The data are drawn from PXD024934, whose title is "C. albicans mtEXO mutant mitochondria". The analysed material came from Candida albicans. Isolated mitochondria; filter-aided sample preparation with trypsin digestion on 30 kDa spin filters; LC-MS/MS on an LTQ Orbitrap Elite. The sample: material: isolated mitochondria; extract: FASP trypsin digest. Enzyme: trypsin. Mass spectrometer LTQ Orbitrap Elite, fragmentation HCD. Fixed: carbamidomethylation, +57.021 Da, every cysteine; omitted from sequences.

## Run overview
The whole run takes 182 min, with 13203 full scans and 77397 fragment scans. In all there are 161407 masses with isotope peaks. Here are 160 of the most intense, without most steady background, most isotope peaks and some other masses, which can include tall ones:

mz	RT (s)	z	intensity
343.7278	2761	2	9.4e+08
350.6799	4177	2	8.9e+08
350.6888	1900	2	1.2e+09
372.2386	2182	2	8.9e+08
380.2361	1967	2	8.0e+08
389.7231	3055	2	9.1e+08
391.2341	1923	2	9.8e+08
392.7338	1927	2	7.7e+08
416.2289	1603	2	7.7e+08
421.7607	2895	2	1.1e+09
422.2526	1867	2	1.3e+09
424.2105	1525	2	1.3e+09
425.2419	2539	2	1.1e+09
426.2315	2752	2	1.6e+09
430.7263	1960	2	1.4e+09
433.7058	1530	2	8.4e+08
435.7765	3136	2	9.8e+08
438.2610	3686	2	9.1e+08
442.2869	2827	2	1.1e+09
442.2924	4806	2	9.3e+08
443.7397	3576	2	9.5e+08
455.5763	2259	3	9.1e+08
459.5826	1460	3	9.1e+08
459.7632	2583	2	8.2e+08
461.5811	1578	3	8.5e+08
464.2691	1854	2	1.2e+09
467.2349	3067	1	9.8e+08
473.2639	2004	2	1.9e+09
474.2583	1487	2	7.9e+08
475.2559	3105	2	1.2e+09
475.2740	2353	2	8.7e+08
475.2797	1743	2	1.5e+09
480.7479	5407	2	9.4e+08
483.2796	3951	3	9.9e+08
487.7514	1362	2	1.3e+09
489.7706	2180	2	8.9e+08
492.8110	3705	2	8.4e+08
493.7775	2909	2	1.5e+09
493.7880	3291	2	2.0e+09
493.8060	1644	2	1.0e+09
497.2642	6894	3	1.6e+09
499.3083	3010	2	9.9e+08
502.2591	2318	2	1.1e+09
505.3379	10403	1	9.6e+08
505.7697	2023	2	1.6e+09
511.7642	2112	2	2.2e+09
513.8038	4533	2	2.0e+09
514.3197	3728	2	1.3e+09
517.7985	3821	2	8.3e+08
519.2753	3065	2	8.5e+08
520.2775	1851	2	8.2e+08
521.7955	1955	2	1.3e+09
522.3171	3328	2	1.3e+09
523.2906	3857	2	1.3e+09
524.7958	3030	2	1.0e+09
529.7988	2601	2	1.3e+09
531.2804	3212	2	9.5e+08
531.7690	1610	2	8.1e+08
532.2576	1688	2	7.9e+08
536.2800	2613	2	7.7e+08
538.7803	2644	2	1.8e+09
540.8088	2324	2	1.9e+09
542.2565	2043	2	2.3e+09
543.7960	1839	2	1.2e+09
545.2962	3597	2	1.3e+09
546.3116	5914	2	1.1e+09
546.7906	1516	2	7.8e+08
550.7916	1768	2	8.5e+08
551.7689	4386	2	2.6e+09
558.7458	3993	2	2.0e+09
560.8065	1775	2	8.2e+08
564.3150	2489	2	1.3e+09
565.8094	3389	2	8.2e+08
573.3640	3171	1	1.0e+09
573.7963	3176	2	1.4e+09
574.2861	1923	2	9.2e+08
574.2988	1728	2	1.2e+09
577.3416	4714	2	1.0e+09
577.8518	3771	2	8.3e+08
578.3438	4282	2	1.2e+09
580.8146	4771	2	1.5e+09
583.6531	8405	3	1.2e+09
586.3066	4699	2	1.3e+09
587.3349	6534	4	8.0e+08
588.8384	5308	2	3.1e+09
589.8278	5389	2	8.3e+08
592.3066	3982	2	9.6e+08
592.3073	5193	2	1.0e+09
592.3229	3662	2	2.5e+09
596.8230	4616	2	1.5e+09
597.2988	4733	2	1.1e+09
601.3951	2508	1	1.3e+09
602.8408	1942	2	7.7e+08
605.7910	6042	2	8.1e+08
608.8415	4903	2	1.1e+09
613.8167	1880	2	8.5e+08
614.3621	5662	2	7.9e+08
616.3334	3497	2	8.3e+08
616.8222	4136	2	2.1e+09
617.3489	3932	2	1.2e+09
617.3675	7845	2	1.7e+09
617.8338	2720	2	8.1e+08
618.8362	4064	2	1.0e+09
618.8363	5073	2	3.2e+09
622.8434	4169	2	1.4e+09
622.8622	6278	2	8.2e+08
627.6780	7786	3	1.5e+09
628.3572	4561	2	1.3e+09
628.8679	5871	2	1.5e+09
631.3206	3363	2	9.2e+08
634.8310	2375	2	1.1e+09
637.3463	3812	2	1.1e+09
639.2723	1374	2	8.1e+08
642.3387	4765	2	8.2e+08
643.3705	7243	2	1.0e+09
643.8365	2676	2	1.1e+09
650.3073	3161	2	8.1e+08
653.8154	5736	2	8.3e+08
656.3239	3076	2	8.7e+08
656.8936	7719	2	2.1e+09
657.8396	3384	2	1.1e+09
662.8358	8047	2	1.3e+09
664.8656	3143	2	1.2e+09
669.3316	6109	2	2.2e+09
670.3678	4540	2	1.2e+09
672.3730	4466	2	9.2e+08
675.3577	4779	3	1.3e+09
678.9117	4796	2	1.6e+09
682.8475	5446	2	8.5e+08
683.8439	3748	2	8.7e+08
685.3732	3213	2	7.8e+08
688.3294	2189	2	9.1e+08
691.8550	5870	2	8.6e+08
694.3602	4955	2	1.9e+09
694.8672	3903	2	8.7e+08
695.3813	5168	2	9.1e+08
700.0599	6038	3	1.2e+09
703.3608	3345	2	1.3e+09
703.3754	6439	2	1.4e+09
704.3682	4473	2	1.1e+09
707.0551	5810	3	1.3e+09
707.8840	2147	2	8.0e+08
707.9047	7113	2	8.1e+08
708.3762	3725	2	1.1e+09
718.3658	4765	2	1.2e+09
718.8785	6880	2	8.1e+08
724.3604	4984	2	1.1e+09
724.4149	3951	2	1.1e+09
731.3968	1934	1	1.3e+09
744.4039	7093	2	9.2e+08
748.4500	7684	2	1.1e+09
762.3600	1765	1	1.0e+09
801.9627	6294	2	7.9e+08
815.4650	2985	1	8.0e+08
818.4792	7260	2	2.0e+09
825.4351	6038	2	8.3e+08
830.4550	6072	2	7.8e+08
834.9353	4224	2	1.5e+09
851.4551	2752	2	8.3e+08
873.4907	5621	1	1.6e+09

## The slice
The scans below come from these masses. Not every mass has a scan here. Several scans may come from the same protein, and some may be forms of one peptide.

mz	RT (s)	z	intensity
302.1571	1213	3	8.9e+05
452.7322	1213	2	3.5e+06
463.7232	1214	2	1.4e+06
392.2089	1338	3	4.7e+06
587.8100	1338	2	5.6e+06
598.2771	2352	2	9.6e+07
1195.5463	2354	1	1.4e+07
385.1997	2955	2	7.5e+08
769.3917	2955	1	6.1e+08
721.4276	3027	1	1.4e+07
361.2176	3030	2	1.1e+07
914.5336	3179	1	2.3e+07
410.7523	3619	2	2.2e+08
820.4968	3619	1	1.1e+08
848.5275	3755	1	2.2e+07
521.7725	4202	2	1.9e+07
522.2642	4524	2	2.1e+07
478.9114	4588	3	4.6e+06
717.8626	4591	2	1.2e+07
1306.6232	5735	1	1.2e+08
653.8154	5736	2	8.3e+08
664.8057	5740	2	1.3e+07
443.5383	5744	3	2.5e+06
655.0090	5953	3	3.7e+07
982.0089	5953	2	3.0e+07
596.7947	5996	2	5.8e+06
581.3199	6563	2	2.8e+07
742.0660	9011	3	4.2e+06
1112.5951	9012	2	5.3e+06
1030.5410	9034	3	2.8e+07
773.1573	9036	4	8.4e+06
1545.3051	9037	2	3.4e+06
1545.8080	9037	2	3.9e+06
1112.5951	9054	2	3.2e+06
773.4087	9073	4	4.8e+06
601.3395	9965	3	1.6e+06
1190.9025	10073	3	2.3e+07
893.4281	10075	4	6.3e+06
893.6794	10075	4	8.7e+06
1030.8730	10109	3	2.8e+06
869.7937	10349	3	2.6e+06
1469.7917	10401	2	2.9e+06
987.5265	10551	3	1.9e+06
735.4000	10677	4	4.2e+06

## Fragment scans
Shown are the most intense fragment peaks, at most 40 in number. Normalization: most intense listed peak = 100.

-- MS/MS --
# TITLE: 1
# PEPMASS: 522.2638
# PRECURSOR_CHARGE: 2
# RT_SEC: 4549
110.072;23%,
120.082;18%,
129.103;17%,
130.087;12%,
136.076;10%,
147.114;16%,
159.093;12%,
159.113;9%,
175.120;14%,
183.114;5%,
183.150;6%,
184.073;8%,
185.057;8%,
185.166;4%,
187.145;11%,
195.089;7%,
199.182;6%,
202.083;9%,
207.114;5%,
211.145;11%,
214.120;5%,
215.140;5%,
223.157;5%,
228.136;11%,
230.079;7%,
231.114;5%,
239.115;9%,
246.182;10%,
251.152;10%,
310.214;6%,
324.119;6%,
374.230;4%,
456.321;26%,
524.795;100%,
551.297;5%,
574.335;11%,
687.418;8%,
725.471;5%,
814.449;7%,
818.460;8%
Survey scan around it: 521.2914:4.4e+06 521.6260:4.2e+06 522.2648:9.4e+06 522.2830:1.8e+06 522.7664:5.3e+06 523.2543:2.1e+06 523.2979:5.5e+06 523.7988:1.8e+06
Ranking: {"NDN[Deamidated]GWPLVK": "fairly confident"}
Source protein: Proline dehydrogenase (PUT1, A0A1D8PNH4)
Labelled peaks: y4 = 456.321; y1-H2O = 129.103; y1 = 147.114; Imm-W = 159.093; y1-NH3 = 130.087; y2 = 246.182; a2 = 202.083; y7 = 814.449; b2 = 230.079; int(PLV) = 310.214

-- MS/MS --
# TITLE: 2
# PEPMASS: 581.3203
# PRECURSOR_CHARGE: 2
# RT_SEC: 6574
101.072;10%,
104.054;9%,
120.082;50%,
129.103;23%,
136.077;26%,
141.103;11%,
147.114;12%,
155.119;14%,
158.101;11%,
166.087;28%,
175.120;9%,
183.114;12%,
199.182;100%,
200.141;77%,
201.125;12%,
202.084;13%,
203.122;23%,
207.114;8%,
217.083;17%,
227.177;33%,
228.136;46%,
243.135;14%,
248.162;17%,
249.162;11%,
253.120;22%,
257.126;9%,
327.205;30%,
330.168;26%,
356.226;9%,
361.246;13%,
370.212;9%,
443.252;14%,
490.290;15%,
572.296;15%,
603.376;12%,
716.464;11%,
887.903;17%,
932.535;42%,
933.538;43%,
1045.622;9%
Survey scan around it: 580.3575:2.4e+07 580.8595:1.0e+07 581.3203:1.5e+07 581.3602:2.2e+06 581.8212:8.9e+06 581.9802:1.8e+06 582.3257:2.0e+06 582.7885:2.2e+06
Ranking: {"NIVLQQVNSF": "tentative"}
Source protein: Ecm33p (ECM33, A0A1D8PCY4), if the peptide is right
Labelled peaks: a2 = 200.141; Imm-F = 120.082; b2 = 228.136; b3 = 327.205; y1 = 166.087; y2 = 253.120; Imm-Q = 101.072; int(LQQ) = 370.212

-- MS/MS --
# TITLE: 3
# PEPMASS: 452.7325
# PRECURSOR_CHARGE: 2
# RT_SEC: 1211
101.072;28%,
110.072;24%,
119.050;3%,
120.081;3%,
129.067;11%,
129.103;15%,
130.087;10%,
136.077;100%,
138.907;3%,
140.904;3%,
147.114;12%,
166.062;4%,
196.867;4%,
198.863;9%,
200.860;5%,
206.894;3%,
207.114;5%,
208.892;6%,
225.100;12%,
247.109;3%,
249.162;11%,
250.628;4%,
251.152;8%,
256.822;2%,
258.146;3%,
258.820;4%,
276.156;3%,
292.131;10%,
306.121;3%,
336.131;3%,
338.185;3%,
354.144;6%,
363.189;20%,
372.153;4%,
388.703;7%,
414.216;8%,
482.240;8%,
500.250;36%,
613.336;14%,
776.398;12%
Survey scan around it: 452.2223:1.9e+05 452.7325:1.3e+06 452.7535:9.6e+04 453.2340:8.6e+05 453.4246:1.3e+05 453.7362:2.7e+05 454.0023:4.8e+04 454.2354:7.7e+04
Ranking: {"GAYIHSEK": "confident"}
Source protein: Proline dehydrogenase (PUT1, A0A1D8PNH4)
Labelled peaks: Imm-Y = 136.077; y4 = 500.250; a2 = 101.072; Imm-H = 110.072; y3 = 363.189; y1-H2O = 129.103; y5 = 613.336; y1 = 147.114; int(HS) = 225.100; y6 = 776.398; b2 = 129.067; y1-NH3 = 130.087; b3 = 292.131; y4-H2O = 482.240; int(IH) = 251.152; int(YIH) = 414.216; y6++ = 388.703; int(HSE) = 354.144; y4++ = 250.628; int(IHS) = 338.185; int(HSE-H2O) = 336.131; y2-H2O = 258.146; y2 = 276.156

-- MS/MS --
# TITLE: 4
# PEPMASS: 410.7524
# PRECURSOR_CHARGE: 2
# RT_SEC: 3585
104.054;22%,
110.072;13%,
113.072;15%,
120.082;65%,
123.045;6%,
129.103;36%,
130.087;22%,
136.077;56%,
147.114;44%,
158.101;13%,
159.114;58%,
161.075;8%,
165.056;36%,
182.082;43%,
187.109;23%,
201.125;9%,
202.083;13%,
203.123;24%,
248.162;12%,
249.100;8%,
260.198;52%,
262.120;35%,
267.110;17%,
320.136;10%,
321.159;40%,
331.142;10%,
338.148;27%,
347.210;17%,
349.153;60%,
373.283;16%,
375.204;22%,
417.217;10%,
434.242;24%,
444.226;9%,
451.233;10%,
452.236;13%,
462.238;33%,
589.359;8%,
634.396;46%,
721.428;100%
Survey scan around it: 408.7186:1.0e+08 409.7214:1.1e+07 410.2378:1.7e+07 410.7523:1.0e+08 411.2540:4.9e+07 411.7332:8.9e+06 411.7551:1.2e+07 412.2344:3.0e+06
Ranking: {"VSGGFILK": "confident"}
Source protein: Ecm33p (ECM33, A0A1D8PCY4)
Labelled peaks: y7 = 721.428; Imm-F = 120.082; int(SGGF) = 349.153; a2 = 159.114; y2 = 260.198; y6 = 634.396; y1 = 147.114; y1-H2O = 129.103; int(GGF) = 262.120; b2 = 187.109; int(GGFI) = 375.204; y1-NH3 = 130.087; y3 = 373.283; int(SGG) = 202.083

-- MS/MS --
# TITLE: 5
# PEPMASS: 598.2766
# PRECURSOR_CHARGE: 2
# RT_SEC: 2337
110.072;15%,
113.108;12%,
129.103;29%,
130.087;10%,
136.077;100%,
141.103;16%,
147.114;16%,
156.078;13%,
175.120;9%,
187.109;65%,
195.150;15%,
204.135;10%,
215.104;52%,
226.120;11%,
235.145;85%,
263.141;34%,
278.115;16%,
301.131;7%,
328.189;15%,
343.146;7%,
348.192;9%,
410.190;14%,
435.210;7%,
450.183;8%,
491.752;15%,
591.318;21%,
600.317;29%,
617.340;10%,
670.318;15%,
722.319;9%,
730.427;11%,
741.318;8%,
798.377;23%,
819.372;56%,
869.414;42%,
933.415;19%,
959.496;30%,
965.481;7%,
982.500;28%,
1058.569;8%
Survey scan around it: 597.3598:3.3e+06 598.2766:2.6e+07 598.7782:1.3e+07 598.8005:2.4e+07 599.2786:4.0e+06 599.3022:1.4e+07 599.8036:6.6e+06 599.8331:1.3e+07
Ranking: {"VYNPMNESNK": "confident"}
Source protein: Proline dehydrogenase (PUT1, A0A1D8PNH4)
Labelled peaks: Imm-Y = 136.077; a2 = 235.145; y7 = 819.372; b2 = 263.141; y1-H2O = 129.103; y8 = 933.415; y1 = 147.114; y7++ = 410.190; y1-NH3 = 130.087; y3 = 348.192; y6 = 722.319; int(NPM) = 343.146

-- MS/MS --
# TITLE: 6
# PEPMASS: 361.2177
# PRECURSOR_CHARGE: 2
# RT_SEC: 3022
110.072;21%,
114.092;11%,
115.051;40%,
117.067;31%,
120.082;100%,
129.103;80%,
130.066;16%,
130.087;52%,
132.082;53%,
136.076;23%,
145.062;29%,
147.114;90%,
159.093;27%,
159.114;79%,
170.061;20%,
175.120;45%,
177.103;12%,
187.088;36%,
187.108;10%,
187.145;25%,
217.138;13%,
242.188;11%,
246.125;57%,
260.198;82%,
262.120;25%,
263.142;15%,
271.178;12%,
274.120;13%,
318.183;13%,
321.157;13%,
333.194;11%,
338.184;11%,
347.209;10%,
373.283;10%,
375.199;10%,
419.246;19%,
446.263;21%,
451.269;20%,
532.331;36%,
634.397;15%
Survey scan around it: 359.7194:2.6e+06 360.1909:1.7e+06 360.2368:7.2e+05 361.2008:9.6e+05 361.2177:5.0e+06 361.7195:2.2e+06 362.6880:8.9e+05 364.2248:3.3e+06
Compared with scan 4, the neutral mass is about 99.07 Da lighter. Shared peaks include that scan's y1, y2, y3 and y6.
Ranking: {"SGGFILK": "confident"}
Source protein: Ecm33p (ECM33, A0A1D8PCY4)
Labelled peaks: Imm-F = 120.082; y1 = 147.114; y2 = 260.198; y1-H2O = 129.103; y1-NH3 = 130.087; a2 = 117.067; b2 = 145.062; int(GGF) = 262.120; y6 = 634.397; int(GFI) = 318.183; y2-H2O = 242.188; y3 = 373.283

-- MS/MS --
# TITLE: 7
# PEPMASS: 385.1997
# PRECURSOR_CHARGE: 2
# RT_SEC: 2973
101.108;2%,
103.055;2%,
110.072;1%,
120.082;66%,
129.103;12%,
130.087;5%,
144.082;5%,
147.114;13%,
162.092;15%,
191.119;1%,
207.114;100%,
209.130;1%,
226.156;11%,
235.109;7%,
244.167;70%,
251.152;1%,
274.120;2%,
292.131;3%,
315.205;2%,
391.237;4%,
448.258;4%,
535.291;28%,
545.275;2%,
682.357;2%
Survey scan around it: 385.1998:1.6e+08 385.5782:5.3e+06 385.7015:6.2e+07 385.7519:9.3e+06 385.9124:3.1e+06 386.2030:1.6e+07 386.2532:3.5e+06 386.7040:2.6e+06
Ranking: {"SFSGFPK": "confident"}
Source protein: Ecm33p (ECM33, A0A1D8PCY4)
Labelled peaks: a2 = 207.114; y2 = 244.167; Imm-F = 120.082; y5 = 535.291; y1 = 147.114; y1-H2O = 129.103; y2-H2O = 226.156; b2 = 235.109; y1-NH3 = 130.087; y4 = 448.258; y3 = 391.237; int(FSG) = 292.131; Imm-K = 101.108; int(FSG-H2O) = 274.120; y6 = 682.357

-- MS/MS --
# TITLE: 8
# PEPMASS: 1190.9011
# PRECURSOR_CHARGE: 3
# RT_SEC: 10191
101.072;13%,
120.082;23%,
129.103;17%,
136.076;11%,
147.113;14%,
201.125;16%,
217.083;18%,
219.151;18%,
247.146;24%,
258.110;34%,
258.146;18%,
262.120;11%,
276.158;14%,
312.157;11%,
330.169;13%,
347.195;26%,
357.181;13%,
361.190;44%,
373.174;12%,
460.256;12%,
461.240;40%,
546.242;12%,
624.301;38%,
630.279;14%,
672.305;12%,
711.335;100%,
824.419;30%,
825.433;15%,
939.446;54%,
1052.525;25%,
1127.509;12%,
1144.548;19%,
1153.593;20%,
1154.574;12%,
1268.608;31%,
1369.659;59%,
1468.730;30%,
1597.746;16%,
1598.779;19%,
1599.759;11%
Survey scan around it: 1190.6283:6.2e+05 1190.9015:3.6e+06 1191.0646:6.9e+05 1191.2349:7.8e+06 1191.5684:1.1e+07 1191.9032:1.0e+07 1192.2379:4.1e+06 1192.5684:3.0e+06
Ranking: {"VFNVNNNDNIDTIDSGLQEVTDTIDISYNAEK": "confident"}
Source protein: Ecm33p (ECM33, A0A1D8PCY4)
Labelled peaks: y6 = 711.335; y12 = 1369.659; y8 = 939.446; b3 = 361.190; y4 = 461.240; y5 = 624.301; int(QE) = 258.110; y11 = 1268.608; y7 = 824.419; y13 = 1468.730; y3 = 347.195; y9 = 1052.525; b2 = 247.146; Imm-F = 120.082; y10 = 1153.593; b10 = 1144.548; a2 = 219.151; int(DT) = 217.083; y2-H2O = 258.146; y1-H2O = 129.103; int(VT) = 201.125; y1 = 147.113; y2 = 276.158; y3-NH3 = 330.169; int(QEV) = 357.181; Imm-Q = 101.072; b4 = 460.256; int(IDSG) = 373.174; b10-NH3 = 1127.509; int(FN) = 262.120; Imm-Y = 136.076

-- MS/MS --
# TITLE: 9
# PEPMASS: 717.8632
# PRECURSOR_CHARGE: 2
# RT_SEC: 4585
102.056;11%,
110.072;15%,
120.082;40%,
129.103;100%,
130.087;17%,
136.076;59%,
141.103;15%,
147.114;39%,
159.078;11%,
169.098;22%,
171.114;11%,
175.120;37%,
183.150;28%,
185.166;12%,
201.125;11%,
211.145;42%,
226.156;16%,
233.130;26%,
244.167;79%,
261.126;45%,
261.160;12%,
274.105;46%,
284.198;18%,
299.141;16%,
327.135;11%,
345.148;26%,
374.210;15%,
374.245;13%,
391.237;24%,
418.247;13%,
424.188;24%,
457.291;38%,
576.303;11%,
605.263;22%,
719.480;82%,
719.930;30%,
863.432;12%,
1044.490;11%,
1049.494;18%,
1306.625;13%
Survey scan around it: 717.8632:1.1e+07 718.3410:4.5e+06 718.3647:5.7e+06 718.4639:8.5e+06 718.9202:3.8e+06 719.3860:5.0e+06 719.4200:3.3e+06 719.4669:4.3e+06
Ranking: {"KNDDLTELDFPK": "fairly confident"}
Source protein: Ecm33p (ECM33, A0A1D8PCY4)
Labelled peaks: y1-H2O = 129.103; y2 = 244.167; Imm-F = 120.082; y1 = 147.114; y3 = 391.237; y1-NH3 = 130.087; y2-H2O = 226.156; y3-NH3 = 374.210; y11 = 1306.625; b9 = 1044.490; Imm-E = 102.056

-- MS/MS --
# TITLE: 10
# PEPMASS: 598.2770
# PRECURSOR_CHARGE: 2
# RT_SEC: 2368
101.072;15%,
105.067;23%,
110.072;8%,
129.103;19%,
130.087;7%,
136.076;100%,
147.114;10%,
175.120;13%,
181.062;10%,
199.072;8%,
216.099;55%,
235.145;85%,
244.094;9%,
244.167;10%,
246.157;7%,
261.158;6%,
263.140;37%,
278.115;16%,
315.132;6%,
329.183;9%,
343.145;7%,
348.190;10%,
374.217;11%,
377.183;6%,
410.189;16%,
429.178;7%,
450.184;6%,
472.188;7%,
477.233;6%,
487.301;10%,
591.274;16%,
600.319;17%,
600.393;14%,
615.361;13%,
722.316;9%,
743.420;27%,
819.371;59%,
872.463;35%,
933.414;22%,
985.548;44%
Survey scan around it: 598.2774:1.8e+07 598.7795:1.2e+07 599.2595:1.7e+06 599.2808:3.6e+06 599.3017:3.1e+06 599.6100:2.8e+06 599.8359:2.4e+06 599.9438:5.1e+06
The same precursor as scan 5. Shared peaks include that scan's b2, y1, y3, y6, y7, y7++ and y8.
Ranking: {"VYNPMNESNK": "confident"}
Source protein: Proline dehydrogenase (PUT1, A0A1D8PNH4)
Labelled peaks: Imm-Y = 136.076; a2 = 235.145; y7 = 819.371; int(NE-CO) = 216.099; b2 = 263.140; y8 = 933.414; y1-H2O = 129.103; int(YN) = 278.115; y5 = 591.274; y7++ = 410.189; y1 = 147.114; y3 = 348.190; y6 = 722.316; int(NE) = 244.094; int(NPM) = 343.145; int(PMNE) = 472.188; y1-NH3 = 130.087; b3 = 377.183; y4 = 477.233; y2 = 261.158

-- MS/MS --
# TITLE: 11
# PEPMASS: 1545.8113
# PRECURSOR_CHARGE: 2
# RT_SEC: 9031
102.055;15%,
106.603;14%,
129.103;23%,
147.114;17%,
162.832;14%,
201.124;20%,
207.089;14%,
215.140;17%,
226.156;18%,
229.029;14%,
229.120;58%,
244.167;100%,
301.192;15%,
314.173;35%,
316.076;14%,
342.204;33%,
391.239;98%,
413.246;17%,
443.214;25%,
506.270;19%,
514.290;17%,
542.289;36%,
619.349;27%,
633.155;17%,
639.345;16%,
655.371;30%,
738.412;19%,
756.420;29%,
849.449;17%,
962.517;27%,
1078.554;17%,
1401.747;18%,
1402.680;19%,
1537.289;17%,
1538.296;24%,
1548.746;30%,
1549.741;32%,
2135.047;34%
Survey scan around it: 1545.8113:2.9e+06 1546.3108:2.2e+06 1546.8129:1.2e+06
Ranking: {"VELAELTSIGNSLTINKNDDLTELDFPK at M+1": "fairly confident", "VELAELTSIGNSLTINKN[Deamidated]DDLTELDFPK": "doubtful"}
Deamidation and a 13C precursor both add about 1 Da.
Source protein: Ecm33p (ECM33, A0A1D8PCY4)
Labelled peaks, assuming the first: y2 = 244.167; y3 = 391.239; b2 = 229.120; b5 = 542.289; int(ELA) = 314.173; b3 = 342.204; y13 M+1 = 1549.741; y13 = 1548.746; b6 = 655.371; b7 = 756.420; y8 = 962.517; y5 = 619.349; int(ELAE) = 443.214; y1-H2O = 129.103; a2 = 201.124; y4 = 506.270; b7-H2O = 738.412; y2-H2O = 226.156; b4 = 413.246; y7 = 849.449; y1 = 147.114; int(LT) = 215.140; a5 = 514.290; Imm-E = 102.055

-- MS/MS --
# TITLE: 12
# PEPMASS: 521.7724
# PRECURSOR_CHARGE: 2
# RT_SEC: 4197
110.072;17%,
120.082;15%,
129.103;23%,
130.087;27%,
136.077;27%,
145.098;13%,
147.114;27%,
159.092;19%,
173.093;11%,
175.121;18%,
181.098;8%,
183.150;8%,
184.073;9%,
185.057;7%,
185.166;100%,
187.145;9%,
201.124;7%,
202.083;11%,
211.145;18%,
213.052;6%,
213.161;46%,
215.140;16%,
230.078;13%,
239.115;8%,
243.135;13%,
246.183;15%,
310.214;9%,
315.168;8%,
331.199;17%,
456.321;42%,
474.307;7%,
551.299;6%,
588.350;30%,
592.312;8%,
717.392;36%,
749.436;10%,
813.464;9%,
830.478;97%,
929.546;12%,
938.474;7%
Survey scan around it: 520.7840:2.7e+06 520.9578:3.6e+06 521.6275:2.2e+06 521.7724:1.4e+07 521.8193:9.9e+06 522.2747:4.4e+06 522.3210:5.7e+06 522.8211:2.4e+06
Relative to scan 1, the neutral mass is about 0.98 Da lighter. Recurring here: that scan's b2, y1, y2 and y4. Moved by the same mass: scan 1's y7 to 813.464.
Ranking: {"NDNGWPLVK": "confident"}
Source protein: Proline dehydrogenase (PUT1, A0A1D8PNH4)
Labelled peaks: y4 = 456.321; y1 = 147.114; y1-NH3 = 130.087; y1-H2O = 129.103; Imm-W = 159.092; y2 = 246.183; b2 = 230.078; a2 = 202.083; y7 = 813.464; int(PLV) = 310.214; b2-NH3 = 213.052
Likely interfering peptide: LVLENSIVR, 2+, precursor 521.82. Ions: y1 = 175.121; b2 = 213.161; y4 = 474.307; y5 = 588.350; y6 = 717.392; y7 = 830.478; y8 = 929.546

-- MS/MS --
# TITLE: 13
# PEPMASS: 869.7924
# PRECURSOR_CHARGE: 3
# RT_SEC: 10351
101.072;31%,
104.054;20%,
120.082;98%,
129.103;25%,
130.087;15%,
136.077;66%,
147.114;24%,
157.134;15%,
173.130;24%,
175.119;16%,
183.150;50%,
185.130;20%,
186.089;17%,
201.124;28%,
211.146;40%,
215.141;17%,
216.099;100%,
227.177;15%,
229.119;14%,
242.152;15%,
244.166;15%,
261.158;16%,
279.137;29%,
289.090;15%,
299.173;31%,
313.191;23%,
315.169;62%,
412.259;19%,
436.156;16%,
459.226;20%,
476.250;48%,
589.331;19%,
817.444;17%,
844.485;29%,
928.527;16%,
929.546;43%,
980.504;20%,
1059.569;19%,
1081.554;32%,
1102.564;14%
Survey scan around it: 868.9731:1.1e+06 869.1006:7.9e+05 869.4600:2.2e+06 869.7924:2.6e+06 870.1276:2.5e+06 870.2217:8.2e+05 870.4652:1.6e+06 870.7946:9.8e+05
Ranking: {"TNVVLGQLLGMADNVTYDLITNNK at M+1": "fairly confident"}
Source protein: Proline dehydrogenase (PUT1, A0A1D8PNH4)
Labelled peaks: b2 = 216.099; Imm-Y = 136.077; b3 = 315.169; y4 = 476.250; y9 = 1081.554; Imm-Q = 101.072; int(LGQ) = 299.173; y1-H2O = 129.103; y1 = 147.114; int(NVV) = 313.191; y8 = 980.504; y4-NH3 = 459.226; Imm-M = 104.054; int(LGQL) = 412.259; y5 = 589.331; y7 = 817.444; y2 = 261.158; y1-NH3 = 130.087

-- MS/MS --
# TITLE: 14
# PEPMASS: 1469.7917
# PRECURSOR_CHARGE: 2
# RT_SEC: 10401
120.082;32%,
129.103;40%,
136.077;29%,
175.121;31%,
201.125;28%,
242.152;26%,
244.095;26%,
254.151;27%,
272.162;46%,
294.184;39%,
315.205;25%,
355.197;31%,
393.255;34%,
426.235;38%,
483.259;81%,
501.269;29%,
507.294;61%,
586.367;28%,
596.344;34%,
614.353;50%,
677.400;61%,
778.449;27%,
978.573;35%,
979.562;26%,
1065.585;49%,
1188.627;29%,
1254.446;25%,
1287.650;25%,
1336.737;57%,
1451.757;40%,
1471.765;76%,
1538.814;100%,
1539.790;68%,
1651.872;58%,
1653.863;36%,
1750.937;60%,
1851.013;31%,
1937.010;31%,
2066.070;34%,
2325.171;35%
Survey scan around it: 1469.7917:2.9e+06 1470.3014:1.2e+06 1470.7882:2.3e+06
Ranking: {"TGLTAGITSAESVVISDTGLSSLTGINVFK": "confident"}
Source protein: Ecm33p (ECM33, A0A1D8PCY4)
Labelled peaks: y15 = 1538.814; b6-H2O = 483.259; y4 = 507.294; y6 = 677.400; y17 = 1750.937; y16 = 1651.872; y13 = 1336.737; b7 = 614.353; y10 = 1065.585; b3 = 272.162; y14 = 1451.757; y1-H2O = 129.103; y2 = 294.184; b5-H2O = 426.235; y9 = 978.573; y20 = 2066.070; y3 = 393.255; b7-H2O = 596.344; Imm-F = 120.082; b4-H2O = 355.197; b6 = 501.269; b13 = 1188.627; int(IS) = 201.125; y7 = 778.449; b3-H2O = 254.151; int(AGI) = 242.152

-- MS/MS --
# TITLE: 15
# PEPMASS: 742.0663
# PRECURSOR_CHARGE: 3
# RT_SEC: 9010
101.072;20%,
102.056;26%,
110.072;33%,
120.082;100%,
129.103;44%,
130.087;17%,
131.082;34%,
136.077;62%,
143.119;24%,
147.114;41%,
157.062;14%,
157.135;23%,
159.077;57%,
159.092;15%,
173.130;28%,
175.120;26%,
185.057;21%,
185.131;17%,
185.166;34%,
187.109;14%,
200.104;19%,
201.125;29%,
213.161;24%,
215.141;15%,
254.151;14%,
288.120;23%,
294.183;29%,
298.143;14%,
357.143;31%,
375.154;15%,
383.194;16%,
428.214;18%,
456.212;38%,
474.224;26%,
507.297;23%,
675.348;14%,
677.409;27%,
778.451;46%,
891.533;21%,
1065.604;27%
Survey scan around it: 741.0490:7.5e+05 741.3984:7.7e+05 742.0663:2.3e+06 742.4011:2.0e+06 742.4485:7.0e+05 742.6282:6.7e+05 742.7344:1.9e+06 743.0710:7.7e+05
Against scan 14, this peptide measures about 714.39 Da lighter. Shared peaks include scan 14's y2, y4, y6, y7 and y10. Moved by the same mass: scan 14's b13 to 474.224 (b5 here).
Ranking: {"SAESVVISDTGLSSLTGINVFK": "confident"}
Source protein: Ecm33p (ECM33, A0A1D8PCY4)
Labelled peaks: Imm-F = 120.082; b2 = 159.077; y7 = 778.451; y1-H2O = 129.103; y1 = 147.114; b5-H2O = 456.212; int(VI-CO) = 185.166; a2 = 131.082; b4-H2O = 357.143; y2 = 294.183; int(IS) = 201.125; int(IS-CO) = 173.130; y6 = 677.409; y10 = 1065.604; Imm-E = 102.056; b5 = 474.224; int(VI) = 213.161; b3 = 288.120; y4 = 507.297; y8 = 891.533; y1-NH3 = 130.087; b4 = 375.154; int(LT) = 215.141; y4++ = 254.151; int(SV) = 187.109

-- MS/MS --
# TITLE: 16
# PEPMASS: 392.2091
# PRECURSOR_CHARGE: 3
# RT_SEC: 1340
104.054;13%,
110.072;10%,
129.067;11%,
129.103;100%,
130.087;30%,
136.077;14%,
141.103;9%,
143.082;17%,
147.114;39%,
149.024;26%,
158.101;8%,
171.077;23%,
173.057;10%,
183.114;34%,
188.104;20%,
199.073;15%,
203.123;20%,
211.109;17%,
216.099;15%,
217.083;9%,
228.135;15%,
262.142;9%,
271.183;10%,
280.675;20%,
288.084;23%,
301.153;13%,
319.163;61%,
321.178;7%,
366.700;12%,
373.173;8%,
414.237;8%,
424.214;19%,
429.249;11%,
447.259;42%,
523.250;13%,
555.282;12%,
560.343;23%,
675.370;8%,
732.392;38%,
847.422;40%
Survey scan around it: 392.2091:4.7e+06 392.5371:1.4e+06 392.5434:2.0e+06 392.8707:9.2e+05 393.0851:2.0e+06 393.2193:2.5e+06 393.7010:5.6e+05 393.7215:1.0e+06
Ranking: {"LNTNGDIKGDK": "confident"}
Source protein: Ecm33p (ECM33, A0A1D8PCY4)
Labelled peaks: y1-H2O = 129.103; y3 = 319.163; y4 = 447.259; y1 = 147.114; y7 = 732.392; y1-NH3 = 130.087; y5 = 560.343; int(NT-CO) = 188.104; y5++ = 280.675; b2-NH3 = 211.109; int(NT) = 216.099; b2 = 228.135; y3-H2O = 301.153; y7++ = 366.700; y4-H2O = 429.249; int(GD) = 173.057; y2 = 262.142; y6 = 675.370; int(GDIK) = 414.237

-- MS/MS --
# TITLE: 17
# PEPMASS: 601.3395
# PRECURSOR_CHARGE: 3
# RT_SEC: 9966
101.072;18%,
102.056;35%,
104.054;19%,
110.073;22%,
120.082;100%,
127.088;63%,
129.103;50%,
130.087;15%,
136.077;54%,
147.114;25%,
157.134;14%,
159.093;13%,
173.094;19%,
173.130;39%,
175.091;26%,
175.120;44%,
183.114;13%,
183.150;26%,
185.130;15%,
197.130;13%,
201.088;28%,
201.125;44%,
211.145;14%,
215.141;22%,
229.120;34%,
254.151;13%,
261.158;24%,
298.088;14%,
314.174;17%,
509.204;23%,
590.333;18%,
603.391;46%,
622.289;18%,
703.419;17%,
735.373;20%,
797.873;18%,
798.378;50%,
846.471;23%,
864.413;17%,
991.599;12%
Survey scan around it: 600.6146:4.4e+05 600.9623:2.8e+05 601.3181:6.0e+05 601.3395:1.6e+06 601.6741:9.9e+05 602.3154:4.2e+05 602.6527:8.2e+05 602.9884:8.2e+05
Ranking: {"VELAELTSIGNSLTINK": "fairly confident"}
Source protein: Ecm33p (ECM33, A0A1D8PCY4)
Labelled peaks: y1-H2O = 129.103; a2 = 201.125; Imm-E = 102.056; b2 = 229.120; y1 = 147.114; y2 = 261.158; y8 = 846.471; y1-NH3 = 130.087

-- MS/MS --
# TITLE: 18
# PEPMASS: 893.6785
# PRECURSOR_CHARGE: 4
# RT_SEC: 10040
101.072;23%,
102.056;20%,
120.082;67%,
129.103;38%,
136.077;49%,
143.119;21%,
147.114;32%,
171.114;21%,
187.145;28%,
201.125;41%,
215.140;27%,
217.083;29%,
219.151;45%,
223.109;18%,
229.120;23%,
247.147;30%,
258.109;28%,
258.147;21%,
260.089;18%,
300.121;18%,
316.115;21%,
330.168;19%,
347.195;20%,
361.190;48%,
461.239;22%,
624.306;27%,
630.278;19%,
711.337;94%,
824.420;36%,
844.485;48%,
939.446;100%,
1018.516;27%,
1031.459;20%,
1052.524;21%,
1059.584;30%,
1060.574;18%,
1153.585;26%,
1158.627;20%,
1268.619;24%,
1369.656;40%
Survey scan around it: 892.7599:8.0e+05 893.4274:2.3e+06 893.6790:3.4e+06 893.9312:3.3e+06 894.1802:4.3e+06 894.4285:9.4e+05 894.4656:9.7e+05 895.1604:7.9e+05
Ranking: {"VFNVNNNDNIDTIDSGLQEVTDTIDISYNAEK at M+1": "fairly confident"}
Source protein: Ecm33p (ECM33, A0A1D8PCY4)
Labelled peaks: y8 = 939.446; y6 = 711.337; Imm-F = 120.082; Imm-Y = 136.077; b3 = 361.190; a2 = 219.151; int(VT) = 201.125; y12 = 1369.656; y1-H2O = 129.103; y7 = 824.420; y1 = 147.114; b2 = 247.147; int(DT) = 217.083; int(TI-CO) = 187.145; int(QE) = 258.109; int(TI) = 215.140; y5 = 624.306; y10 = 1153.585; y11 = 1268.619; Imm-Q = 101.072; int(ID) = 229.120; y4 = 461.239; y2-H2O = 258.147; y9 = 1052.524; int(GL-CO) = 143.119; int(GL) = 171.114; b9 = 1031.459; Imm-E = 102.056; y3 = 347.195; y3-NH3 = 330.168; int(DSG) = 260.089

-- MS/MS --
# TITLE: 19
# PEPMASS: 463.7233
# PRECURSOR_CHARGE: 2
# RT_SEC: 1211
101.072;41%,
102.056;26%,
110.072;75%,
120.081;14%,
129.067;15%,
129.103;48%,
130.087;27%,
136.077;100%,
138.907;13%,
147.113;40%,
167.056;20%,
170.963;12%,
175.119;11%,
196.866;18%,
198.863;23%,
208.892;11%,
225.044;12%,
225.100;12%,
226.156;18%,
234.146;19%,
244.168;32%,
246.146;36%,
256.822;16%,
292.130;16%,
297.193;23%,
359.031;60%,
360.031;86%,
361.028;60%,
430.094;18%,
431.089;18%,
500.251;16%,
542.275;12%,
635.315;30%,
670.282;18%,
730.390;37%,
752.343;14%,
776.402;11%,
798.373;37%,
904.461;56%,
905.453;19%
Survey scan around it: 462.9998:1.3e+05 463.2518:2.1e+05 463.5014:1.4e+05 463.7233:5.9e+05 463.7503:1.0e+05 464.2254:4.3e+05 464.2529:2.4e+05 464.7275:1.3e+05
Relative to scan 3, this peptide measures about 21.98 Da heavier. Shared peaks include that scan's b2, b3 and y1. Moved by the same mass: scan 3's y5 to 635.315, y6 to 798.373.
Ranking: {"GAYIHSEK plus a sodium ion in place of a proton (+21.982 Da), site not determined": "fairly confident"}
Source protein: Proline dehydrogenase (PUT1, A0A1D8PNH4)
Labelled peaks: Imm-Y = 136.077; Imm-H = 110.072; y1-H2O = 129.103; a2 = 101.072; y1 = 147.113; y6 = 798.373; y5 = 635.315; y1-NH3 = 130.087; b3 = 292.130; b2 = 129.067; b5 = 542.275

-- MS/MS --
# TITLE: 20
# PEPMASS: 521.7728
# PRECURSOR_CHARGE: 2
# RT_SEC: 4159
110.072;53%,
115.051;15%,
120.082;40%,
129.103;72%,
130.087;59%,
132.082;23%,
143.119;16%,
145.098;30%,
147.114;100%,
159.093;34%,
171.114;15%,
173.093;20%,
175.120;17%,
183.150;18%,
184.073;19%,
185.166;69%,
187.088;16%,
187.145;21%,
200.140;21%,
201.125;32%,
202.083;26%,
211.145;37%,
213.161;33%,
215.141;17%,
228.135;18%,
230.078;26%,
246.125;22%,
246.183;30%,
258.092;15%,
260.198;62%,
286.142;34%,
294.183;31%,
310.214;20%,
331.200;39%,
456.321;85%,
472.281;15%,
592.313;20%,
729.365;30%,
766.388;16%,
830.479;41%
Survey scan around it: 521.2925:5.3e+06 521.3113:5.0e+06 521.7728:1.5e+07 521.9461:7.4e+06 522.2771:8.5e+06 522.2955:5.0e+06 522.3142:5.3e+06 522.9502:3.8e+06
Same precursor as scan 12. Recurring here: scan 12's b2, y1, y2 and y4.
Ranking: {"NDNGWPLVK": "confident"}
Source protein: Proline dehydrogenase (PUT1, A0A1D8PNH4)
Labelled peaks: y1 = 147.114; y4 = 456.321; y1-H2O = 129.103; y1-NH3 = 130.087; Imm-W = 159.093; y2 = 246.183; a2 = 202.083; b2 = 230.078; int(PLV) = 310.214

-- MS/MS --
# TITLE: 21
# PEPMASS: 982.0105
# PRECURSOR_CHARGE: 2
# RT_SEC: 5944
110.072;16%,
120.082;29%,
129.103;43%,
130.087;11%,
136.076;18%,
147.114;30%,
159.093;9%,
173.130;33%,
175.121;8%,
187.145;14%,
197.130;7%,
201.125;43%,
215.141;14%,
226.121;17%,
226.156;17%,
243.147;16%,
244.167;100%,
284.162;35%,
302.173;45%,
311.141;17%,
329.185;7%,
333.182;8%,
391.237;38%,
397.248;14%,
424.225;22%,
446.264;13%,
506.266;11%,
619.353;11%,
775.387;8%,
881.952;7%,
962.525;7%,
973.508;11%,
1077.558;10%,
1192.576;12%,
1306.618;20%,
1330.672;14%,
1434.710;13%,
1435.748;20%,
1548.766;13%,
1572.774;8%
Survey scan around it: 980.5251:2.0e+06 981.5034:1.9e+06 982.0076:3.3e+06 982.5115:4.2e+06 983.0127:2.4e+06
Relative to scan 9, the neutral mass is about 528.29 Da heavier. Recurring here: that scan's y1, y2, y3 and y11. Moved by the same mass: scan 9's b9 to 1572.774 (b14 here).
Ranking: {"SLTINKNDDLTELDFPK": "confident"}
Source protein: Ecm33p (ECM33, A0A1D8PCY4)
Labelled peaks: y2 = 244.167; b3 = 302.173; y1-H2O = 129.103; b2 = 201.125; y3 = 391.237; b3-H2O = 284.162; a2 = 173.130; y1 = 147.114; Imm-F = 120.082; y11 = 1306.618; y2-H2O = 226.156; int(NK) = 243.147; int(LT-CO) = 187.145; b4-H2O = 397.248; int(LT) = 215.141; y13 = 1548.766; y12 = 1434.710; y10 = 1192.576; precursor-NH3++ = 973.508; y5 = 619.353; y4 = 506.266; y1-NH3 = 130.087; y9 = 1077.558; b14 = 1572.774; y8 = 962.525; int(TIN) = 329.185; y15++ = 881.952; int(LT-H2O) = 197.130

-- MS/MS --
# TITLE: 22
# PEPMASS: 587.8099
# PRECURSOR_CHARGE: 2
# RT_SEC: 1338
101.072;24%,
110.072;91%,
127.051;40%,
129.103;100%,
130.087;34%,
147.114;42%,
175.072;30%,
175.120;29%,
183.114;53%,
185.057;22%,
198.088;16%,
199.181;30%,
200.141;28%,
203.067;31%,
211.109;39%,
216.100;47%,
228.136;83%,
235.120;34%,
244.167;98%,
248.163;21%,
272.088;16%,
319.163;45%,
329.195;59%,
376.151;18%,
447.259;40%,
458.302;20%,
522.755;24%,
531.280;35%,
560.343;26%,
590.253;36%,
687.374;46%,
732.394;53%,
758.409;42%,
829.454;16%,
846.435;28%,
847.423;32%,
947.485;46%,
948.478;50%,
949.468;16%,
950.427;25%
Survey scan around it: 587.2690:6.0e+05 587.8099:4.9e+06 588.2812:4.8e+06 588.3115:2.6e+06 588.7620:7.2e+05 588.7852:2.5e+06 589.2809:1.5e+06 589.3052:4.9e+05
Same neutral mass as scan 16, in a different charge state and at about the same time. The peaks in common include that scan's b2, y1, y3, y4, y5 and y7.
Ranking: {"LNTNGDIKGDK": "confident"}
Source protein: Ecm33p (ECM33, A0A1D8PCY4)
Labelled peaks: y1-H2O = 129.103; b2 = 228.136; y7 = 732.394; y9 = 947.485; y3 = 319.163; y1 = 147.114; y4 = 447.259; b2-NH3 = 211.109; y1-NH3 = 130.087; a2 = 200.141; y8 = 846.435; y5 = 560.343; y10-NH3++ = 522.755

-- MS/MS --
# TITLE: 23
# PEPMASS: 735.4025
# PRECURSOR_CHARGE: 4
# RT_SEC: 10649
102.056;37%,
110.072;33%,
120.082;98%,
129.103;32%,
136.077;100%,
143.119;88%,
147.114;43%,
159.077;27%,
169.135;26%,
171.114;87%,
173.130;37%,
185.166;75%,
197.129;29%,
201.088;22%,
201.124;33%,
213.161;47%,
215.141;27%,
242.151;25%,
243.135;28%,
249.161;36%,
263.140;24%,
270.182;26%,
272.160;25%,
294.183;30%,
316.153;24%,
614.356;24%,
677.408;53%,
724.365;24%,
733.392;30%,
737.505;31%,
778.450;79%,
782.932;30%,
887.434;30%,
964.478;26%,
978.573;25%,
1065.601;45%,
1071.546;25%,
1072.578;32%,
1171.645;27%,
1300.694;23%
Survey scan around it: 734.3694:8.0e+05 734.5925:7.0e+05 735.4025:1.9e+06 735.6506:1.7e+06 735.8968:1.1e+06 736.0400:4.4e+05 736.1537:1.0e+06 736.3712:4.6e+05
The same neutral mass as scan 14, at another charge, but 4 min later. Recurring here: that scan's b3, b7, y2, y6, y7, y9 and y10.
Ranking: {"TGLTAGITSAESVVISDTGLSSLTGINVFK": "fairly confident"}
Source protein: Ecm33p (ECM33, A0A1D8PCY4)
Labelled peaks: Imm-F = 120.082; y7 = 778.450; y6 = 677.408; y10 = 1065.601; y1 = 147.114; Imm-E = 102.056; y1-H2O = 129.103; y2 = 294.183; y3++ = 197.129; b2 = 159.077; y9 = 978.573; b3 = 272.160; int(AGI) = 242.151; b12-H2O = 1071.546; int(ESV) = 316.153; b7 = 614.356

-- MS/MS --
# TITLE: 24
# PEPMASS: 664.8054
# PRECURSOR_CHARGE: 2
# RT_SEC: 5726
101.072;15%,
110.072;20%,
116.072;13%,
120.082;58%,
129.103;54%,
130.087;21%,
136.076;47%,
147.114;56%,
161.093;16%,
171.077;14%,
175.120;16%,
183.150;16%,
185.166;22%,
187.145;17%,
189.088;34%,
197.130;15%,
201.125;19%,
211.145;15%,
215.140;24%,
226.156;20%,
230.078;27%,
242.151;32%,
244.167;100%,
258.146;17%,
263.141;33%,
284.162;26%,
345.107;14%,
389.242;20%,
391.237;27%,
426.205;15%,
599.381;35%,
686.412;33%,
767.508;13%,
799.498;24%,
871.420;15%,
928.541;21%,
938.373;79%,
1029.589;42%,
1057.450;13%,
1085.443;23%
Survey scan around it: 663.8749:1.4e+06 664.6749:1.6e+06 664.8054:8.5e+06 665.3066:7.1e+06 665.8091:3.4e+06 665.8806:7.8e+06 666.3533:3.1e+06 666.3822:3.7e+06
Against scan 9, the neutral mass is about 106.12 Da lighter. Recurring here: scan 9's y1, y2 and y3. Moved by the same mass: scan 9's b9 to 938.373 (b8 here).
Ranking: {"NDDLTELDFPK and a sodium ion in place of a proton (+21.982 Da), position not fixed by the fragments": "fairly confident"}
Source protein: Ecm33p (ECM33, A0A1D8PCY4)
Labelled peaks: y2 = 244.167; b8 = 938.373; Imm-F = 120.082; y1 = 147.114; y1-H2O = 129.103; y3 = 391.237; b2 = 230.078; b9 = 1085.443; y1-NH3 = 130.087; y2-H2O = 226.156; y7 = 871.420; b3 = 345.107; a9 = 1057.450

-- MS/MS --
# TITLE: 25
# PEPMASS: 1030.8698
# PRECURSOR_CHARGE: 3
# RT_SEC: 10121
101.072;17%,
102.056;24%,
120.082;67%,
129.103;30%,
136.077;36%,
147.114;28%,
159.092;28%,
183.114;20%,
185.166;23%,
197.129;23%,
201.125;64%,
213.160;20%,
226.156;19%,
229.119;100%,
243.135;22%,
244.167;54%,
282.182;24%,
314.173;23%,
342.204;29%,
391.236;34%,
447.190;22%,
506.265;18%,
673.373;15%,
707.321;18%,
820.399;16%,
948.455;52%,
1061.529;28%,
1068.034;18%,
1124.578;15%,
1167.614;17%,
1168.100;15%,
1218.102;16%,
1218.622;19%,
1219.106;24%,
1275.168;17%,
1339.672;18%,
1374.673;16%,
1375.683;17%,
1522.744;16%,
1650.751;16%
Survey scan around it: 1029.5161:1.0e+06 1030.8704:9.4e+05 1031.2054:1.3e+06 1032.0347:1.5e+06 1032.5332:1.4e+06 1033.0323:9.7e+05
Ranking: {"VELAELTSIGNSLTIN[Deamidated]KNDDLTELDFPK": "doubtful", "VELAELTSIGNSLTINKN[Deamidated]DDLTELDFPK": "doubtful", "VELAELTSIGN[Deamidated]SLTINKNDDLTELDFPK": "doubtful"}
The peaks do not settle the modification site.
Source protein: Ecm33p (ECM33, A0A1D8PCY4)
Labelled peaks, assuming the first: b2 = 229.119; Imm-F = 120.082; a2 = 201.125; y2 = 244.167; y3 = 391.236; y1-H2O = 129.103; b3 = 342.204; y1 = 147.114; Imm-E = 102.056; int(ELA) = 314.173; int(EL) = 243.135; y22++ = 1218.622; y2-H2O = 226.156; y19++ = 1068.034; y4 = 506.265; y24++ = 1339.672; y23++ = 1275.168; y21++ = 1168.100; y20++ = 1124.578

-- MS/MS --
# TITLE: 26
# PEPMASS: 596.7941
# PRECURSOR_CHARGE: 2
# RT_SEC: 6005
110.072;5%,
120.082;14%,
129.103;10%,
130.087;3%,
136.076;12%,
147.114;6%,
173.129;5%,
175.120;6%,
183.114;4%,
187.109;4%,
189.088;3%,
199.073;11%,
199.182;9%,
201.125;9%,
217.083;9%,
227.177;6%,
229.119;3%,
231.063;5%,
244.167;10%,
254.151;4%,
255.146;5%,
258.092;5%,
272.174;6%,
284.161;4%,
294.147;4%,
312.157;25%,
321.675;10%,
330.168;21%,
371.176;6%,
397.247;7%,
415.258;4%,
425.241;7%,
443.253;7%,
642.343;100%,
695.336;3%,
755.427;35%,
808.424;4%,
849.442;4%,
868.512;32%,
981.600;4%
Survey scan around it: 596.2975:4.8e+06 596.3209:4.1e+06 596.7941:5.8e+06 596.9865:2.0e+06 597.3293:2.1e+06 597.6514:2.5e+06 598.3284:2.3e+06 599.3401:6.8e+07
Ranking: {"DDLTELDFPK": "leaning"}
Source protein: Ecm33p (ECM33, A0A1D8PCY4), if the peptide is right
Labelled peaks: Imm-F = 120.082; y2 = 244.167; y1-H2O = 129.103; y1 = 147.114; b2 = 231.063; y7 = 849.442; y1-NH3 = 130.087

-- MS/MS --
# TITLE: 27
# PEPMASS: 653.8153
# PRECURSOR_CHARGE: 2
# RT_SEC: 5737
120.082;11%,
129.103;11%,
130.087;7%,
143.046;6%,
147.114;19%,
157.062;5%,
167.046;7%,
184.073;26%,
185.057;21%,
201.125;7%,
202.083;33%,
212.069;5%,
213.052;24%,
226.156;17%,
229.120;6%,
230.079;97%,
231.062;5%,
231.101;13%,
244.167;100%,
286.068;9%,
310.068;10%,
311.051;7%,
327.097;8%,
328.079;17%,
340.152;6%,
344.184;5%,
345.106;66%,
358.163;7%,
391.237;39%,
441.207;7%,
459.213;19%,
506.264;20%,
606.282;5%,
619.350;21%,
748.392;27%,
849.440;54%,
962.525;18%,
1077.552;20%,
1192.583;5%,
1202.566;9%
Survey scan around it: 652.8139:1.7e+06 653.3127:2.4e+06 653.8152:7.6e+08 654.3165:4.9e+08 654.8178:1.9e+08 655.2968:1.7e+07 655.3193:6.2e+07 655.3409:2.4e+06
Against scan 24, this peptide measures about 21.98 Da lighter. Shared peaks include that scan's b2, b3, y1, y2 and y3. Moved by the same mass: that scan's y7 to 849.440.
Ranking: {"NDDLTELDFPK": "confident"}
Source protein: Ecm33p (ECM33, A0A1D8PCY4)
Labelled peaks: y2 = 244.167; b2 = 230.079; b3 = 345.106; y7 = 849.440; y3 = 391.237; a2 = 202.083; y6 = 748.392; b2-NH3 = 213.052; y5 = 619.350; y9 = 1077.552; y4 = 506.264; int(DLTE) = 459.213; y1 = 147.114; y8 = 962.525; y2-H2O = 226.156; b3-NH3 = 328.079; int(TE) = 231.101; y1-H2O = 129.103; Imm-F = 120.082; b3-H2O = 327.097; y1-NH3 = 130.087; int(DL-CO) = 201.125; int(ELD) = 358.163; int(ELD-H2O) = 340.152; int(DL) = 229.120; y10 = 1192.583; int(LTE) = 344.184; int(DD) = 231.062; b2-H2O = 212.069

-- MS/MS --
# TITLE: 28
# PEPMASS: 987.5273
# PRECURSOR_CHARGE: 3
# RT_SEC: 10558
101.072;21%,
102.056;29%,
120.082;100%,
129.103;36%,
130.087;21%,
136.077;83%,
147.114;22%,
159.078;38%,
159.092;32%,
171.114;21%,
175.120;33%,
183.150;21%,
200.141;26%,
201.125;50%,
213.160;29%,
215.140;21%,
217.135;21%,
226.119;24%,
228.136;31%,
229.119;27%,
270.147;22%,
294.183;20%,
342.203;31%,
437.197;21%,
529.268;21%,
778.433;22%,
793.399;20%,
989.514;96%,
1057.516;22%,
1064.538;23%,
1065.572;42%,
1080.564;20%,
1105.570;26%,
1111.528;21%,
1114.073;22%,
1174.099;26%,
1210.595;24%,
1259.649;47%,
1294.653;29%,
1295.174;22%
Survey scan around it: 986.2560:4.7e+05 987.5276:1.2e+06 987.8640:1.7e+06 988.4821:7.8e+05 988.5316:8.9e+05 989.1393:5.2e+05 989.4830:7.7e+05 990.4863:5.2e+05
Ranking: {"TGLTAGITSAESVVISDTGLSSLTGINVFK, carrying a sodium ion in place of a proton (+21.982 Da) at an undetermined site": "tentative"}
Source protein: Ecm33p (ECM33, A0A1D8PCY4), if the peptide is right
Labelled peaks: Imm-F = 120.082; b2 = 159.078; y1-H2O = 129.103; y26++ = 1294.653; y23++ = 1174.099; b13 = 1210.595; y7 = 778.433; y1 = 147.114; b12 = 1111.528; y1-NH3 = 130.087; y2 = 294.183

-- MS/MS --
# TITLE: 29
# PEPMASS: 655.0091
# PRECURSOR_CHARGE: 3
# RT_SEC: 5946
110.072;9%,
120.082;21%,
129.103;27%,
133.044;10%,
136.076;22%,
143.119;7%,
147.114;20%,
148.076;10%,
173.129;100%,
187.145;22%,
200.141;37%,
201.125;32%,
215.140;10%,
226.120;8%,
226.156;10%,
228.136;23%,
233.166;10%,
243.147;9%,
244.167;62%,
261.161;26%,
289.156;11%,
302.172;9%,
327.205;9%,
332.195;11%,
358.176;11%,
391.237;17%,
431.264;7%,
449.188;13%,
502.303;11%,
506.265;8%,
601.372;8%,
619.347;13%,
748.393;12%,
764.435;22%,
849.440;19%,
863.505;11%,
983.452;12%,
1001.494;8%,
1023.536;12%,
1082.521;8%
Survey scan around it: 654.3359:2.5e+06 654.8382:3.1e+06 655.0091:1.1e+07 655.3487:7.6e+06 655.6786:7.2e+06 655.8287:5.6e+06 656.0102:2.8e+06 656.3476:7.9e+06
Same neutral mass as scan 21, in a different charge state and at about the same time. The peaks in common include scan 21's b2, b3, y1, y2, y3, y4 and y5.
Ranking: {"SLTINKNDDLTELDFPK": "confident"}
Source protein: Ecm33p (ECM33, A0A1D8PCY4)
Labelled peaks: a2 = 173.129; y2 = 244.167; int(IN-CO) = 200.141; b2 = 201.125; y1-H2O = 129.103; int(IN) = 228.136; int(LT-CO) = 187.145; Imm-F = 120.082; y1 = 147.114; y7 = 849.440; y3 = 391.237; y5 = 619.347; y6 = 748.393; int(KND) = 358.176; y2-H2O = 226.156; int(LT) = 215.140; b3 = 302.172; int(NK) = 243.147; b9 = 1001.494; y4 = 506.265

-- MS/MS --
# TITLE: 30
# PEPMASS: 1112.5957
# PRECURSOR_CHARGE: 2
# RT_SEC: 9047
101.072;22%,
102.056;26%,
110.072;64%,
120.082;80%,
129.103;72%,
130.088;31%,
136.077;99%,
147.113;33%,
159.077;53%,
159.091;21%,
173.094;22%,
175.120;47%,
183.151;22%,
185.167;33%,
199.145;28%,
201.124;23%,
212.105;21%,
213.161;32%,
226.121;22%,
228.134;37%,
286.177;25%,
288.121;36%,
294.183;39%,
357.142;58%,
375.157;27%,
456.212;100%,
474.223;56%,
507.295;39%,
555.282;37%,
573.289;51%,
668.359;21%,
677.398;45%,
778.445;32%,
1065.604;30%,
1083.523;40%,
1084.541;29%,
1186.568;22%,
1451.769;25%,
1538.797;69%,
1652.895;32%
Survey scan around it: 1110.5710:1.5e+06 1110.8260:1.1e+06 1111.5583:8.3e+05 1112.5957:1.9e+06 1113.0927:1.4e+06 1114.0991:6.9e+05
Same neutral mass as scan 15, in a different charge state. Recurring here: that scan's b4, b5, y1, y2, y4, y6, y7 and y10.
Ranking: {"SAESVVISDTGLSSLTGINVFK": "confident"}
Source protein: Ecm33p (ECM33, A0A1D8PCY4)
Labelled peaks: b5-H2O = 456.212; Imm-F = 120.082; y1-H2O = 129.103; y15 = 1538.797; b4-H2O = 357.142; b5 = 474.223; b2 = 159.077; b6 = 573.289; y6 = 677.398; y4 = 507.295; y2 = 294.183; b6-H2O = 555.282; int(IN) = 228.134; b3 = 288.121; y1 = 147.113; int(VI-CO) = 185.167; int(VI) = 213.161; y7 = 778.445; y1-NH3 = 130.088; y10 = 1065.604; int(VV) = 199.145; b4 = 375.157; Imm-E = 102.056; int(SVV) = 286.177; y14 = 1451.769; int(IS) = 201.124; b7-H2O = 668.359

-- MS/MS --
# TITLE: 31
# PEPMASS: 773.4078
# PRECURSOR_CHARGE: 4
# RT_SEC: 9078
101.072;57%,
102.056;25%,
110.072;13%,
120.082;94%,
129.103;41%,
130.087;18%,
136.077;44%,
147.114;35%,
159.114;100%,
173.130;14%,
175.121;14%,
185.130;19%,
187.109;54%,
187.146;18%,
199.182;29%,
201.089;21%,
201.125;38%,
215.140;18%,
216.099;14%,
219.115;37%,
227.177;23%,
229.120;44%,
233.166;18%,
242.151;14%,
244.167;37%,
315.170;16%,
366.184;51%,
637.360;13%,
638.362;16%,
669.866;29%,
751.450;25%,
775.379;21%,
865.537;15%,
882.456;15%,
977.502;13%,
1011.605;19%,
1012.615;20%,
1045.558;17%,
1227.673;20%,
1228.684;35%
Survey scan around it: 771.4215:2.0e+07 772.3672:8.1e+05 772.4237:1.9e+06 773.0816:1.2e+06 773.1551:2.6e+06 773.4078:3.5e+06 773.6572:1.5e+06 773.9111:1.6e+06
Ranking: {"VELAELTSIGNSLTINKNDDLTELDFPK at M+1": "tentative"}
Source protein: Ecm33p (ECM33, A0A1D8PCY4), if the peptide is right
Labelled peaks: Imm-F = 120.082; y6-NH3++ = 366.184; b2 = 229.120; y1-H2O = 129.103; a2 = 201.125; y2 = 244.167; y1 = 147.114; Imm-E = 102.056; y1-NH3 = 130.087; b6-H2O M+1 = 638.362; b6-H2O = 637.360

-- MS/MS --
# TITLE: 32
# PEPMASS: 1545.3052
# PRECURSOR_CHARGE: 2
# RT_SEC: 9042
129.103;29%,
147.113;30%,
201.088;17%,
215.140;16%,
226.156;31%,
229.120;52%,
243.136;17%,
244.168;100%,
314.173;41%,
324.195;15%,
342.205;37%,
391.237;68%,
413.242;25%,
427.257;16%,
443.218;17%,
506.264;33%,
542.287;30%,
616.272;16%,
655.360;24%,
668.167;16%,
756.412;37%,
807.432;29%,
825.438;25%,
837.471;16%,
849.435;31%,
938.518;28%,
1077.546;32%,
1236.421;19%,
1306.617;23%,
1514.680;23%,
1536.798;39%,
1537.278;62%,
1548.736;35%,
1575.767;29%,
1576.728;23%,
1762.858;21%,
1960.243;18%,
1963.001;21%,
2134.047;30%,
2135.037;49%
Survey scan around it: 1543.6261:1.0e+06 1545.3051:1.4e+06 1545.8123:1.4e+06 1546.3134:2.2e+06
Relative to scan 21, the neutral mass is about 1126.59 Da heavier. The peaks in common include that scan's y1, y2, y3, y4, y9, y11 and y13.
Ranking: {"VELAELTSIGNSLTINKNDDLTELDFPK": "confident"}
Source protein: Ecm33p (ECM33, A0A1D8PCY4)
Labelled peaks: y2 = 244.168; y3 = 391.237; b2 = 229.120; y19 M+1 = 2135.037; int(ELA) = 314.173; precursor-NH3++ = 1536.798; b7 = 756.412; b3 = 342.205; y13 = 1548.736; y4 = 506.264; y9 = 1077.546; y7 = 849.435; y2-H2O = 226.156; y19 = 2134.047; y1 = 147.113; b5 = 542.287; y1-H2O = 129.103; b9-H2O = 938.518; b8-H2O = 825.438; b4 = 413.242; b6 = 655.360; y11 = 1306.617; y17 = 1963.001; y15 = 1762.858; int(AE) = 201.088; int(EL) = 243.136; int(LAEL) = 427.257; int(LT) = 215.140; b3-H2O = 324.195

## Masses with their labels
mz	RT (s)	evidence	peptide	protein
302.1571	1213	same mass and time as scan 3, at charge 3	GAYIHSEK	PUT1
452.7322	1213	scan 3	GAYIHSEK	PUT1
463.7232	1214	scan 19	GAYIHSEK with a sodium ion in place of a proton (+21.982 Da) (unlocalised)	PUT1
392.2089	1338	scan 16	LNTNGDIKGDK	ECM33
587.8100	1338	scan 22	LNTNGDIKGDK	ECM33
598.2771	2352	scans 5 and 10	VYNPMNESNK	PUT1
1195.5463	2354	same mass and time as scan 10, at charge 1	VYNPMNESNK	PUT1
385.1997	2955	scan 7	SFSGFPK	ECM33
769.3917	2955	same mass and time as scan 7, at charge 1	SFSGFPK	ECM33
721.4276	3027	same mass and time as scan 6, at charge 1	SGGFILK	ECM33
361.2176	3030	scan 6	SGGFILK	ECM33
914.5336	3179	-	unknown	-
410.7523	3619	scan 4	VSGGFILK	ECM33
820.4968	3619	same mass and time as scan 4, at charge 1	VSGGFILK	ECM33
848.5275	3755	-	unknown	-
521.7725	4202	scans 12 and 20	NDNGWPLVK	PUT1
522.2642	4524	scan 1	NDN[Deamidated]GWPLVK	PUT1
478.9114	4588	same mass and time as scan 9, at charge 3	KNDDLTELDFPK	ECM33
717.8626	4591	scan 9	KNDDLTELDFPK	ECM33
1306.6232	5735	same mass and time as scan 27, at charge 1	NDDLTELDFPK	ECM33
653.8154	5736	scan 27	NDDLTELDFPK	ECM33
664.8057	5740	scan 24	NDDLTELDFPK and a sodium ion in place of a proton (+21.982 Da), position not fixed by the fragments	ECM33
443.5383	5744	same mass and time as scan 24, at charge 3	NDDLTELDFPK, carrying a sodium ion in place of a proton (+21.982 Da) at an undetermined site	ECM33
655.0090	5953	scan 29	SLTINKNDDLTELDFPK	ECM33
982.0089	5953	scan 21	SLTINKNDDLTELDFPK	ECM33
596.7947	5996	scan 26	DDLTELDFPK (uncertain)	ECM33, if the peptide is right
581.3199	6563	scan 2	NIVLQQVNSF (only a guess)	ECM33, if the peptide is right
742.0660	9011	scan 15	SAESVVISDTGLSSLTGINVFK	ECM33
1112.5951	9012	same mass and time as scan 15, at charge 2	SAESVVISDTGLSSLTGINVFK	ECM33
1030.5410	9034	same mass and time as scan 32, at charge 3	VELAELTSIGNSLTINKNDDLTELDFPK	ECM33
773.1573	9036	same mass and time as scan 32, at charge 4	VELAELTSIGNSLTINKNDDLTELDFPK	ECM33
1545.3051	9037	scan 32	VELAELTSIGNSLTINKNDDLTELDFPK	ECM33
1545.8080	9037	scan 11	VELAELTSIGNSLTINKNDDLTELDFPK at M+1	ECM33
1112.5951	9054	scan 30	SAESVVISDTGLSSLTGINVFK	ECM33
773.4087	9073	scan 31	VELAELTSIGNSLTINKNDDLTELDFPK at M+1 (uncertain)	ECM33, if the peptide is right
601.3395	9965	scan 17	VELAELTSIGNSLTINK	ECM33
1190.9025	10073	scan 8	VFNVNNNDNIDTIDSGLQEVTDTIDISYNAEK	ECM33
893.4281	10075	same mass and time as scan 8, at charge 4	VFNVNNNDNIDTIDSGLQEVTDTIDISYNAEK	ECM33
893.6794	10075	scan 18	VFNVNNNDNIDTIDSGLQEVTDTIDISYNAEK at M+1	ECM33
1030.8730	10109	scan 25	VELAELTSIGNSLTIN[Deamidated]KNDDLTELDFPK (site uncertain)	ECM33
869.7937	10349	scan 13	TNVVLGQLLGMADNVTYDLITNNK at M+1	PUT1
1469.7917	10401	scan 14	TGLTAGITSAESVVISDTGLSSLTGINVFK	ECM33
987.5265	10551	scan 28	TGLTAGITSAESVVISDTGLSSLTGINVFK with a sodium ion in place of a proton (+21.982 Da) (unlocalised) (only a guess)	ECM33, if the peptide is right
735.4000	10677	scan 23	TGLTAGITSAESVVISDTGLSSLTGINVFK	ECM33

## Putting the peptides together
- Scans 1, 3, 5, 10, 12, 13, 19 and 20: 4 peptides of Proline dehydrogenase (PUT1, A0A1D8PNH4). These scans cover residues 332-339, 399-408, 411-434 and 467-475 of its 489 residues.
- Scans 4, 6, 7, 8, 9, 11, 14, 15, 16, 17, 18, 21, 22, 23, 24, 25, 27, 29, 30 and 32: 12 peptides of Ecm33p (ECM33, A0A1D8PCY4). These scans cover residues 139-168, 171-202, 246-273, 291-297, 322-329 and 342-352 of its 423 residues. Scans 2, 26, 28 and 31 may belong here too.